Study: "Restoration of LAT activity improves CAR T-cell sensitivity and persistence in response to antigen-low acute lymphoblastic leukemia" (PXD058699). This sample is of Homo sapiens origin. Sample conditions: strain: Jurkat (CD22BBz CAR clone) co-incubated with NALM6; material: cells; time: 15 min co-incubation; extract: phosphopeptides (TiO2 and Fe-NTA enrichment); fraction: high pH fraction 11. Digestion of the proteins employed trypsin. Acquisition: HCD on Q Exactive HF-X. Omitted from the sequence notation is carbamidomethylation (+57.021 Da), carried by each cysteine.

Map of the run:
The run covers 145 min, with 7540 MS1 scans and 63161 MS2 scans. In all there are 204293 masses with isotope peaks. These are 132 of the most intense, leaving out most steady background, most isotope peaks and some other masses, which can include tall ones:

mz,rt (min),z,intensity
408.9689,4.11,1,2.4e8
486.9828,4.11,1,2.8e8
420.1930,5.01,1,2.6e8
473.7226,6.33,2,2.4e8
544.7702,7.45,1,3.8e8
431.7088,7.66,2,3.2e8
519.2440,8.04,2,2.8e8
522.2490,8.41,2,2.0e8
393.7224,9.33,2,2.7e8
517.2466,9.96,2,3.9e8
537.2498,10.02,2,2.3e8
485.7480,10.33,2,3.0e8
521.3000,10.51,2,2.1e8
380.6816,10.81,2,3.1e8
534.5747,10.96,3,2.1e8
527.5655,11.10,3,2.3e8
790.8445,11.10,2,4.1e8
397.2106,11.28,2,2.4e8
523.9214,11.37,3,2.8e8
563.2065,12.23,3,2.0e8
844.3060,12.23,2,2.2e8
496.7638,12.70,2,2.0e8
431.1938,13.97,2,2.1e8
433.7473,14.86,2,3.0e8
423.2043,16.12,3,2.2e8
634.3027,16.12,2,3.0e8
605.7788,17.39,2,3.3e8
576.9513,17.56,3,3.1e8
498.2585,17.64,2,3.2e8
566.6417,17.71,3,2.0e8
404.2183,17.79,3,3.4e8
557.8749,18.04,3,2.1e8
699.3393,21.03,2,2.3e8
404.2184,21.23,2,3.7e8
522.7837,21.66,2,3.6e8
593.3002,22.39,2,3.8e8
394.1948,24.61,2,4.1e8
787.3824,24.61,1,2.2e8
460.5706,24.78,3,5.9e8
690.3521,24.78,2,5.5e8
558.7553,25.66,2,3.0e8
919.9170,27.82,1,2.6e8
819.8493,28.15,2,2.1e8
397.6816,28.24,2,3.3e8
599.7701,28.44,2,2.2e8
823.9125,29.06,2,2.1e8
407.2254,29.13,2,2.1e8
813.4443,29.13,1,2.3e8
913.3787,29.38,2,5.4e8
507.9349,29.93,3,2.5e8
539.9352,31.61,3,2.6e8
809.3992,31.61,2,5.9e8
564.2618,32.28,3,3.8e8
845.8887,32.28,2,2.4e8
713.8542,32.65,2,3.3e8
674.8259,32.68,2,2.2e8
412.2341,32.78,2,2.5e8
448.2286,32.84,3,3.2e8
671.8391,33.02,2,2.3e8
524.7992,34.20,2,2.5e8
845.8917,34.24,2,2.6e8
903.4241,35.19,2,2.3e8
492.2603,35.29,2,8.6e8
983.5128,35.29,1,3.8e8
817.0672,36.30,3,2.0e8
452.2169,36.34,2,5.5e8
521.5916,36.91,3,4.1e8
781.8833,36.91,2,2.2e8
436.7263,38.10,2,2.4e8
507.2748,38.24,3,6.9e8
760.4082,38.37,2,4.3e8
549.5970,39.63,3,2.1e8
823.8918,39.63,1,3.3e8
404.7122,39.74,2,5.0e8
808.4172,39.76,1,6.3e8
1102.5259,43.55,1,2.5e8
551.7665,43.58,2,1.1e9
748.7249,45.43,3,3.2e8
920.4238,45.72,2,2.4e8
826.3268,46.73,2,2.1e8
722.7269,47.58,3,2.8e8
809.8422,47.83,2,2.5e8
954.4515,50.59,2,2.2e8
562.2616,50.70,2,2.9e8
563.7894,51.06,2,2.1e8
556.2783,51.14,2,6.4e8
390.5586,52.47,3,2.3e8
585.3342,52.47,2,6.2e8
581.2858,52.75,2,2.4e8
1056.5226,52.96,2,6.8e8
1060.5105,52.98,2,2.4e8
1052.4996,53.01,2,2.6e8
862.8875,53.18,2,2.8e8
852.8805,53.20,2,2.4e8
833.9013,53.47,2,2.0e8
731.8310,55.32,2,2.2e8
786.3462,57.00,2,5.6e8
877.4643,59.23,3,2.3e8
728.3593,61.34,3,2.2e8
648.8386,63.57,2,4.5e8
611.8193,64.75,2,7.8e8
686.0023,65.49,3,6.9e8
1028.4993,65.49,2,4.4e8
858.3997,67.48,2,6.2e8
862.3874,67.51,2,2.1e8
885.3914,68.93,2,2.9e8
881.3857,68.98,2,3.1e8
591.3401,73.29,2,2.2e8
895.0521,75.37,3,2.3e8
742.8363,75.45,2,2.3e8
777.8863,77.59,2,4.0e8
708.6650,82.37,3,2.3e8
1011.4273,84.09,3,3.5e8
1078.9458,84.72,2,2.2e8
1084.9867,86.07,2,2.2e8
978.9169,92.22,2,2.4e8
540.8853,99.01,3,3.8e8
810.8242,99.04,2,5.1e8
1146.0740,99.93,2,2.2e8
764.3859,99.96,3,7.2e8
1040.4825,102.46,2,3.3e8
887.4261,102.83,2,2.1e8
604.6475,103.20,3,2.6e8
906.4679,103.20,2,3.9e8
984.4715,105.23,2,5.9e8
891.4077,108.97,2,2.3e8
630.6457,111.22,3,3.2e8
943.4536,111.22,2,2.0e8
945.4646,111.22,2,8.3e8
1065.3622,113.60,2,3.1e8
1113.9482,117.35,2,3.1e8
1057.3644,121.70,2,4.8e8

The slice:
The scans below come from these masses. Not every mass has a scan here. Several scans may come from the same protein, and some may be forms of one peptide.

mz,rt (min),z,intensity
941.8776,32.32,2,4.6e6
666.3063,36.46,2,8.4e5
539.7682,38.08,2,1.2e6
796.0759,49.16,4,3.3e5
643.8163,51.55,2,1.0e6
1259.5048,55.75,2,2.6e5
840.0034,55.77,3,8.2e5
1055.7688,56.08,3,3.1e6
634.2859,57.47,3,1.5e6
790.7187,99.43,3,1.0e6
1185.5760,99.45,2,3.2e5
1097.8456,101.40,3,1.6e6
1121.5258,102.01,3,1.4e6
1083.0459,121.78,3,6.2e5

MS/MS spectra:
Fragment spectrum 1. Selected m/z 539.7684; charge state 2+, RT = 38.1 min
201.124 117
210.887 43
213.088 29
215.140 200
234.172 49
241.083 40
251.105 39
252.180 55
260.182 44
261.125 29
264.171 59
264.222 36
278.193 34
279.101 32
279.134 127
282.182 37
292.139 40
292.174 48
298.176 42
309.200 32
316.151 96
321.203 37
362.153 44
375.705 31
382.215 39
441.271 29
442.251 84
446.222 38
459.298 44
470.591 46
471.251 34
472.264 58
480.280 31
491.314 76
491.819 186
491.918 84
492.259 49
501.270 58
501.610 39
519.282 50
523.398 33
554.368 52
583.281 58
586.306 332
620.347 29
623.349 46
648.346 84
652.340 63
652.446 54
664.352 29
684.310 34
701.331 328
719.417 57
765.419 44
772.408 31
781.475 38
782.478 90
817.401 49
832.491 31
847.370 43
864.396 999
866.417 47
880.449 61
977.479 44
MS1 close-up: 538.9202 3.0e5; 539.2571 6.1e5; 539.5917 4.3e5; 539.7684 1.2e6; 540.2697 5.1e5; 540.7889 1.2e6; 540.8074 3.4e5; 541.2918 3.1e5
Annotation:
b2+	215.14
internal YD-CO	251.11
internal YD	279.10
y2-NH3+	292.17
y2+	309.20
y3+	472.26
y4+	586.31
y5-NH3+	684.31
y5+	701.33
y6-NH3+	847.37
y6+	864.40
y7+	977.48
Candidate: TLYDNYQR[Label:13C(6)]
Est. probability: 0.99

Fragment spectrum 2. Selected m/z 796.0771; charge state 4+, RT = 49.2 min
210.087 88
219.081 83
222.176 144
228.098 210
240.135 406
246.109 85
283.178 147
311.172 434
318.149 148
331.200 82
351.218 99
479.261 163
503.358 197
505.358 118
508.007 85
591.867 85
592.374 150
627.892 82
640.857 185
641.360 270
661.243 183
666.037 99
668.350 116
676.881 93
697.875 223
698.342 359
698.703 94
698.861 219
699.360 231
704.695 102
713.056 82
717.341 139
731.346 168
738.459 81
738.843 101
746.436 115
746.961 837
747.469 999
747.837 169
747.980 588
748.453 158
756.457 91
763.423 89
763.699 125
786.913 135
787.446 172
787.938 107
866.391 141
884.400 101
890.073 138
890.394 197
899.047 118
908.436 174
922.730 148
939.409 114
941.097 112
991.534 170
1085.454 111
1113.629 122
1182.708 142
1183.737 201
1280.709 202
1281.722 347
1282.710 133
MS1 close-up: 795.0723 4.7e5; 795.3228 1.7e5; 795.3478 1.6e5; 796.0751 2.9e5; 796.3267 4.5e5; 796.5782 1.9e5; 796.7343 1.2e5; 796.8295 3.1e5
Annotation: -
Candidate: no confident match

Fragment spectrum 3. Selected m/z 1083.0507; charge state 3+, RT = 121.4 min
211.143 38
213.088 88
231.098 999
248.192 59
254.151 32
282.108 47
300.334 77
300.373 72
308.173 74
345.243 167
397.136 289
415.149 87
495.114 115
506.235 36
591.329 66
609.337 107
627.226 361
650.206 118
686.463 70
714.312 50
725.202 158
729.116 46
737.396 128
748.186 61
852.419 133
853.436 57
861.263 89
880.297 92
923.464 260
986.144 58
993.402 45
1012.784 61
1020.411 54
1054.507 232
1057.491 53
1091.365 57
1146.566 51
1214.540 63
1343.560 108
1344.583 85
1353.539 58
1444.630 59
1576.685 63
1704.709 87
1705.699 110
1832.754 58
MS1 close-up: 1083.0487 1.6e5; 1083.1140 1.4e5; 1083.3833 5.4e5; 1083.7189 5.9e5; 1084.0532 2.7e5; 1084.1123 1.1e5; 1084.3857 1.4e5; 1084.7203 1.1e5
Annotation:
y2-H2O+	213.09
y2+	231.10
b3+	308.17
y4-H3PO4+	415.15
y4-H2O+	495.11
b6-H2O+	591.33
b6+	609.34
y6-H3PO4+	627.23
b13-NH3++	714.31
y6+	725.20
b7+	737.40
b8+	852.42
b9+	923.46
b10+	1054.51
b11+	1214.54
b12+	1343.56
b13+	1444.63
b15+	1704.71
b15+ isotope	1705.70
b16+	1832.75
Candidate: GHLTSLQDAMCETMEQQLS[Phospho]S[Phospho]DPDS[Phospho]DPD
Est. probability: 0.95

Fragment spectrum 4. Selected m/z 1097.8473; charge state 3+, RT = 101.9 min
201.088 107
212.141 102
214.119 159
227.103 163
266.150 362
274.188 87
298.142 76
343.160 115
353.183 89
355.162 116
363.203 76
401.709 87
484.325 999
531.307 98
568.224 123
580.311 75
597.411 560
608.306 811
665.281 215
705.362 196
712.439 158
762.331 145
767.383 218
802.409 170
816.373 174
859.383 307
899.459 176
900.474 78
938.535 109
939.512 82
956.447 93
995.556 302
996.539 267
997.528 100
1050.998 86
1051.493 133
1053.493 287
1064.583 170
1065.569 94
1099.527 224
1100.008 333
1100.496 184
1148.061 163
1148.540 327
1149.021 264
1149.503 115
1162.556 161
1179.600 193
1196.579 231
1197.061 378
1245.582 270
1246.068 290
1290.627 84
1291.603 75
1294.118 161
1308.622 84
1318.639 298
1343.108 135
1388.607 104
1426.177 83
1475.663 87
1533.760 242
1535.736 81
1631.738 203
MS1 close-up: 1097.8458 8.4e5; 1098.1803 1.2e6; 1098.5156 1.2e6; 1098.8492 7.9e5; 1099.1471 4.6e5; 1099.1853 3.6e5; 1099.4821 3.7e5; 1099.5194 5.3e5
Annotation:
internal AE	201.09
b3+	214.12
internal EP	227.10
internal PPA	266.15
y2+	274.19
internal AEP	298.14
b4+	343.16
internal PEQ	355.16
internal PPAP	363.20
y4+	484.33
internal PPEED	568.22
a7+	580.31
y5+	597.41
b7+	608.31
internal PPPEED	665.28
b8+	705.36
y6+	712.44
y14-H3PO4++	767.38
b9+	802.41
y14++	816.37
b10+	899.46
y8+	938.54
y9+	995.56
y19-H3PO4++	1051.00
y19-H3PO4++ isotope	1051.49
y10-H3PO4+	1064.58
y20-H3PO4++	1099.53
y10+	1162.56
y11-H3PO4+	1179.60
y22-H3PO4++	1196.58
y12-NH3+	1388.61
y14-H3PO4+	1533.76
y14+	1631.74
Candidate: AAAEPPAPPPPPPPEEDPEQDS[Phospho]GPEDLPLVR
Est. probability: 0.99

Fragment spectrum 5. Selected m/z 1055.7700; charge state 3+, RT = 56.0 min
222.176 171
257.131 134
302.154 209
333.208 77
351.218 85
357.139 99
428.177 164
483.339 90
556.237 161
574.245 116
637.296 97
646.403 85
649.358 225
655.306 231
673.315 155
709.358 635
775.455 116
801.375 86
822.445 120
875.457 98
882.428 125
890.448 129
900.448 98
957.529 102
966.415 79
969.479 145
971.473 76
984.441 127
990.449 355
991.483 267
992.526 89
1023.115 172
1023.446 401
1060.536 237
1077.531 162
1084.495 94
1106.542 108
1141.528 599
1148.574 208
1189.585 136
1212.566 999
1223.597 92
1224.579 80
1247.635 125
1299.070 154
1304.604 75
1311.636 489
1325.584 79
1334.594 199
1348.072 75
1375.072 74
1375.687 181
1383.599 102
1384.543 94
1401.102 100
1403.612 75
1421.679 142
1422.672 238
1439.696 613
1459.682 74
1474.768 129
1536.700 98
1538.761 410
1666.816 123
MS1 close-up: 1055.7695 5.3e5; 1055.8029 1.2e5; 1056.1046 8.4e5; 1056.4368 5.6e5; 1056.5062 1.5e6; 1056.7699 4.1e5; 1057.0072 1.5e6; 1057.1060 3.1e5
Annotation:
y2+	222.18
b3+	302.15
y3-H2O+	333.21
y3+	351.22
y4+	483.34
y5+	646.40
b7+	649.36
b9+	875.46
prec-H3PO4+++	1023.12
prec-H3PO4+++ isotope	1023.45
b11+	1060.54
y9+	1106.54
y10-H3PO4+	1189.59
b12+	1223.60
y11-H3PO4+	1304.60
y23-H3PO4++	1348.07
y24-H3PO4++	1383.60
b15-H3PO4+	1536.70
Candidate: GLMAGGR[Label:13C(6)]PEGQYS[Phospho]EDEDT[Phospho]DTDEYK[Label:2H(4)]EAK[Label:2H(4)]
Est. probability: 0.85
Lower-ranked matches: GLMAGGR[Label:13C(6)]PEGQYS[Phospho]EDEDTDT[Phospho]DEYK[Label:2H(4)]EAK[Label:2H(4)] 0.15
Localization is not certain.

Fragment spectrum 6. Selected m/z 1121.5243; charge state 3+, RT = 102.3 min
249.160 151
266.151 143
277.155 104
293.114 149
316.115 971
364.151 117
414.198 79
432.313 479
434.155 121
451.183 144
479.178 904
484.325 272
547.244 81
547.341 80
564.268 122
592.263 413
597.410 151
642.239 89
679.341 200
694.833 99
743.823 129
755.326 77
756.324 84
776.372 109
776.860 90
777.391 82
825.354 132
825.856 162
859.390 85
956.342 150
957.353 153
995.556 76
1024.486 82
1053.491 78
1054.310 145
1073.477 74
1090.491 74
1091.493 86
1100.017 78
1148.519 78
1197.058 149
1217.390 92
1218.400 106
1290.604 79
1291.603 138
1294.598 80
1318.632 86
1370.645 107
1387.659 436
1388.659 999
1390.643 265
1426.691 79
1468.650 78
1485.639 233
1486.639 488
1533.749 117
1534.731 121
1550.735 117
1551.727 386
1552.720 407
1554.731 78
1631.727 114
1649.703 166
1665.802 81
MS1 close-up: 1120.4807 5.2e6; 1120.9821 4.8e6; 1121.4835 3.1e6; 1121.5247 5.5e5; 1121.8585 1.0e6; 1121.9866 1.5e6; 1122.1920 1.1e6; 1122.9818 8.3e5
Compared with scan 4, the neutral mass is about 71.03 Da heavier. Shared peaks include scan 4's y4+, y5+, y9+ and y14+. Shifted by that mass: scan 4's b4+ to 414.20 (b5+ here), b7+ to 679.34 (b8+ here).
Annotation:
b5+	414.20
y4+	484.33
y5+	597.41
b8+	679.34
y9+	995.56
y20++	1148.52
y14-H3PO4+	1533.75
y14+	1631.73
Candidate: AAAAEPPAPPPPPPPEEDPEQDS[Phospho]GPEDLPLVR
Est. probability: 0.60

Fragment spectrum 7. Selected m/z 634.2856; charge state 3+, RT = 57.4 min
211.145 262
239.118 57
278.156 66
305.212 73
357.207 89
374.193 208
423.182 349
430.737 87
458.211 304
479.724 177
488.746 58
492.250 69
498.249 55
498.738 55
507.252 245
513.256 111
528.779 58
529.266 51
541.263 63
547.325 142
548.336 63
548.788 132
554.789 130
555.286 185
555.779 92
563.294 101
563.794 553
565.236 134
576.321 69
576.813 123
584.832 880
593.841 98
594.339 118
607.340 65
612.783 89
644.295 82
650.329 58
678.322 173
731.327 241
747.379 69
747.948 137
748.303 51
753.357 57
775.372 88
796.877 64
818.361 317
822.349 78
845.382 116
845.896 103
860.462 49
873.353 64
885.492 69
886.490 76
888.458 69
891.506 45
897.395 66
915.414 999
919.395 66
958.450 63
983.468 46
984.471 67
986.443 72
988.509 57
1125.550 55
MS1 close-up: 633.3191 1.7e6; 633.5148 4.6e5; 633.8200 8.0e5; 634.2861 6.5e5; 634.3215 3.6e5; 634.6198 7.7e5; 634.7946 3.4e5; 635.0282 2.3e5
Annotation:
b2+	211.15
y8++	458.21
y4+	513.26
y5+	644.30
b7-H3PO4+	678.32
y6+	731.33
y14-H3PO4++	753.36
b8-H3PO4+	775.37
y7+	818.36
b8+	873.35
b9-H3PO4+	888.46
y8+	915.41
b9+	986.44
y10+	1125.55
Candidate: IPSSSHS[Phospho]PIPSSMSNMR[Label:13C(6)]
Est. probability: 0.40
Lower-ranked matches: IPSS[Phospho]SHSPIPSSMSNMR[Label:13C(6)] 0.25; IPSSS[Phospho]HSPIPSSMSNMR[Label:13C(6)] 0.25; IPS[Phospho]SSHSPIPSSMSNMR[Label:13C(6)] 0.05
Localization is not certain.

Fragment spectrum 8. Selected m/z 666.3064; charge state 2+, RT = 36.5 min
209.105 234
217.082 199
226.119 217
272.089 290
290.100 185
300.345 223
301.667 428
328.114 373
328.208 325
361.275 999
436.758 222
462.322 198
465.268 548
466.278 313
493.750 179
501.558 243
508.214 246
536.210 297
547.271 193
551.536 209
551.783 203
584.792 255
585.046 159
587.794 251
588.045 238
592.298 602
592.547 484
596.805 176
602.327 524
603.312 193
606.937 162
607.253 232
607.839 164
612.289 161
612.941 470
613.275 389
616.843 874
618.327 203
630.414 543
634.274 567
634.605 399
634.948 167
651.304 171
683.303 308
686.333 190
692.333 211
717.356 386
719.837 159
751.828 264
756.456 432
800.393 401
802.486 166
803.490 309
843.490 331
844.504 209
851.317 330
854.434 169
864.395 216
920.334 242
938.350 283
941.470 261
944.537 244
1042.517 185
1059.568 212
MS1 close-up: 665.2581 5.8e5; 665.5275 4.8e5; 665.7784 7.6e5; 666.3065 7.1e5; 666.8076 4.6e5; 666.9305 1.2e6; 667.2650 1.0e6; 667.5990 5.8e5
Annotation:
b3-H2O+	272.09
b3+	290.10
y3+	361.28
y4+	462.32
y6+	630.41
y8-H3PO4+	756.46
y9-H3PO4+	843.49
y8+	854.43
y9+	941.47
y10-H3PO4+	944.54
y10+	1042.52
y11-H3PO4+	1059.57
Candidate: SSDTSGS[Phospho]PATPLK[Label:2H(4)]
Est. probability: 0.99

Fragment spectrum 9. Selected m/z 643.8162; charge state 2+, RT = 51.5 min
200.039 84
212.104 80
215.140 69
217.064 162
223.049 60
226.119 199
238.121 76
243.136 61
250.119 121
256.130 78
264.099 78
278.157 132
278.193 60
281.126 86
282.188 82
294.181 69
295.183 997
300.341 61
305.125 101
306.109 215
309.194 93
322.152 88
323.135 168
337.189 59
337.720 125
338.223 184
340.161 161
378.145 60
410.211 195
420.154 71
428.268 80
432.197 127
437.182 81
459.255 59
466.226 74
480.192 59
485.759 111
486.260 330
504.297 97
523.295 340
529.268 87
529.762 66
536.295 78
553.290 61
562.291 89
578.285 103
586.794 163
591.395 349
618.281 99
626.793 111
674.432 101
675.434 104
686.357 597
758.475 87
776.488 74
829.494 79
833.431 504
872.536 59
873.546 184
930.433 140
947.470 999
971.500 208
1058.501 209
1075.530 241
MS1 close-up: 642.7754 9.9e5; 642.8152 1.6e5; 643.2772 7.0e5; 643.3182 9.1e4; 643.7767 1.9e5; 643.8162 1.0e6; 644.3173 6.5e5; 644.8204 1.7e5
Annotation:
b2+	212.10
internal PQ	226.12
y2-NH3+	278.16
y2+	295.18
b3-H2O+	322.15
b3-NH3+	323.14
b3+	340.16
y3+	410.21
b4-NH3+	437.18
y4+	523.30
y8-H2O++	529.27
y9-NH3++	578.29
y9++	586.79
y5+	686.36
y6+	833.43
y7+	947.47
y8-NH3+	1058.50
y8+	1075.53
Candidate: NPQNFYLDNR[Label:13C(6)]
Est. probability: 0.99

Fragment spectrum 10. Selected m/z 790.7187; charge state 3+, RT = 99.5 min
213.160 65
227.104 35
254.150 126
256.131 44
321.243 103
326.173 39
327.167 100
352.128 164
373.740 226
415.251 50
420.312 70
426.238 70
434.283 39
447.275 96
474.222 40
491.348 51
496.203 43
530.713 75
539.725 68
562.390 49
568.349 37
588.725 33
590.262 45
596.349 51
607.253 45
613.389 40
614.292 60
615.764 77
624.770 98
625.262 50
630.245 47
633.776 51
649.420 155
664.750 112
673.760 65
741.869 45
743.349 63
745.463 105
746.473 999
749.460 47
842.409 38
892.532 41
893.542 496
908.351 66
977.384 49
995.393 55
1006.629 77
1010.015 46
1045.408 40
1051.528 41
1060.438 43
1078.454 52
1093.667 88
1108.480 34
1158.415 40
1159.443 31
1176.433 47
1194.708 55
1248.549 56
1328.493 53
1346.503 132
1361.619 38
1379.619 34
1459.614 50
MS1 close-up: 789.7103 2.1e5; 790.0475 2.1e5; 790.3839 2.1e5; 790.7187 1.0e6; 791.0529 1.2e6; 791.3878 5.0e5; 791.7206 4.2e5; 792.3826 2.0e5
Annotation:
internal PE	227.10
b3-H3PO4+	254.15
internal PSA	256.13
y3+	321.24
internal PSAA	327.17
b3+	352.13
y8++	373.74
y4+	420.31
internal PSAAV	426.24
y9++	447.28
b9-H3PO4++	474.22
y5+	491.35
y6+	562.39
b10++	588.73
b11-H3PO4++	590.26
internal PENHE	607.25
b11-H2O++	630.25
b12-H3PO4++	633.78
y7+	649.42
b12-H2O++	673.76
y8+	746.47
y9+	893.54
y10+	1006.63
y19++	1010.02
b9+	1045.41
y20-H3PO4++	1051.53
b10-H3PO4+	1078.45
y11+	1093.67
b10+	1176.43
y12+	1194.71
b12-H2O+	1346.50
b13-H3PO4+	1379.62
b13-H2O+	1459.61
Candidate: AVT[Phospho]PENHESMTSIFPSAAVGLK[Label:2H(4)]
Est. probability: 0.99

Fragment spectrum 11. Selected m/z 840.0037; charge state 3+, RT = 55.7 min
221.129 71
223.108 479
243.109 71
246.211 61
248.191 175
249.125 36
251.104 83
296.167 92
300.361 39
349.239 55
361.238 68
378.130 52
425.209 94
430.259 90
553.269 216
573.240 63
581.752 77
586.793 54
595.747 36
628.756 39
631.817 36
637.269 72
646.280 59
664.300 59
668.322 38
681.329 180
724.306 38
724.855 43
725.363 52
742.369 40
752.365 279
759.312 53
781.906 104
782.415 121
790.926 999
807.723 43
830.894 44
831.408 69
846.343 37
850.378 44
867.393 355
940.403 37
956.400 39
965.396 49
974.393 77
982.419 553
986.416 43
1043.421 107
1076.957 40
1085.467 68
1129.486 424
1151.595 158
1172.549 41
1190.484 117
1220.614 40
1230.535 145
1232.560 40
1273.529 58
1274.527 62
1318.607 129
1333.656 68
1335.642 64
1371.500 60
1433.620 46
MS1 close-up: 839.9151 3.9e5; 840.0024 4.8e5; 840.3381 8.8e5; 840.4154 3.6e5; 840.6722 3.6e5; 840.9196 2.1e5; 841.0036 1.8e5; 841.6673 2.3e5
Annotation:
internal FT-CO	221.13
a2+	223.11
internal NQ	243.11
internal FT	249.13
b2+	251.10
y2+	296.17
internal FDD	378.13
y3+	425.21
y4+	553.27
b10-H3PO4++	595.75
y5-NH3+	664.30
y5+	681.33
y6+	752.37
b6+	759.31
b7+	846.34
y7+	867.39
y8-NH3+	965.40
b8+	974.39
y8+	982.42
b9-H3PO4+	1043.42
y18-H3PO4++	1085.47
y9+	1129.49
b10-H3PO4+	1190.48
y10+	1230.54
b11-H2O+	1371.50
Candidate: SYNQEHSQS[Phospho]FTFDDAQQEDR[Label:13C(6)]
Est. probability: 0.98

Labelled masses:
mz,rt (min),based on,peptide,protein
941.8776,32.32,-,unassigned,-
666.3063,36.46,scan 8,SSDTSGS[Phospho]PATPLK[Label:2H(4)],APBB1IP
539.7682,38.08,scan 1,TLYDNYQR[Label:13C(6)],APBB1IP
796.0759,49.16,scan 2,unassigned,-
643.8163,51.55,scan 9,NPQNFYLDNR[Label:13C(6)],APBB1IP
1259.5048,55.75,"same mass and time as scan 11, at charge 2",SYNQEHSQS[Phospho]FTFDDAQQEDR[Label:13C(6)],RIC8A
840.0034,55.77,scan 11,SYNQEHSQS[Phospho]FTFDDAQQEDR[Label:13C(6)],RIC8A
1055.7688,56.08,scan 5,GLMAGGR[Label:13C(6)]PEGQYS[Phospho]EDEDT[Phospho]DTDEYK[Label:2H(4)]EAK[Label:2H(4)] (site uncertain),RIC8A
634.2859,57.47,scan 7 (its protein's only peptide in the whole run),IPSSSHS[Phospho]PIPSSMSNMR[Label:13C(6)] (site uncertain),CNTRL (rests on one peptide)
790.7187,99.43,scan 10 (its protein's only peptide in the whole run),AVT[Phospho]PENHESMTSIFPSAAVGLK[Label:2H(4)],N4BP2 (rests on one peptide)
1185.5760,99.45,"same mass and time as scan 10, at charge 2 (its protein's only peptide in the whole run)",AVT[Phospho]PENHESMTSIFPSAAVGLK[Label:2H(4)],N4BP2 (rests on one peptide)
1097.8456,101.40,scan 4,AAAEPPAPPPPPPPEEDPEQDS[Phospho]GPEDLPLVR,RB1
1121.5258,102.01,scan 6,AAAAEPPAPPPPPPPEEDPEQDS[Phospho]GPEDLPLVR (uncertain),"RB1, if the peptide is right"
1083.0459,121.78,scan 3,GHLTSLQDAMCETMEQQLS[Phospho]S[Phospho]DPDS[Phospho]DPD,RIC8A

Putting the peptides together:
- Scans 1, 8 and 9: 3 peptides of Amyloid beta A4 precursor protein-binding family B member 1-interacting protein (APBB1IP, Q7Z5R6). These scans cover residues 269-278, 422-429 and 525-537 of its 666 residues.
- Scans 3, 5 and 11: 3 peptides of Chaperone Ric-8A (RIC8A, Q9NPQ8). These scans cover residues 24-43, 424-450 and 505-531 of its 531 residues.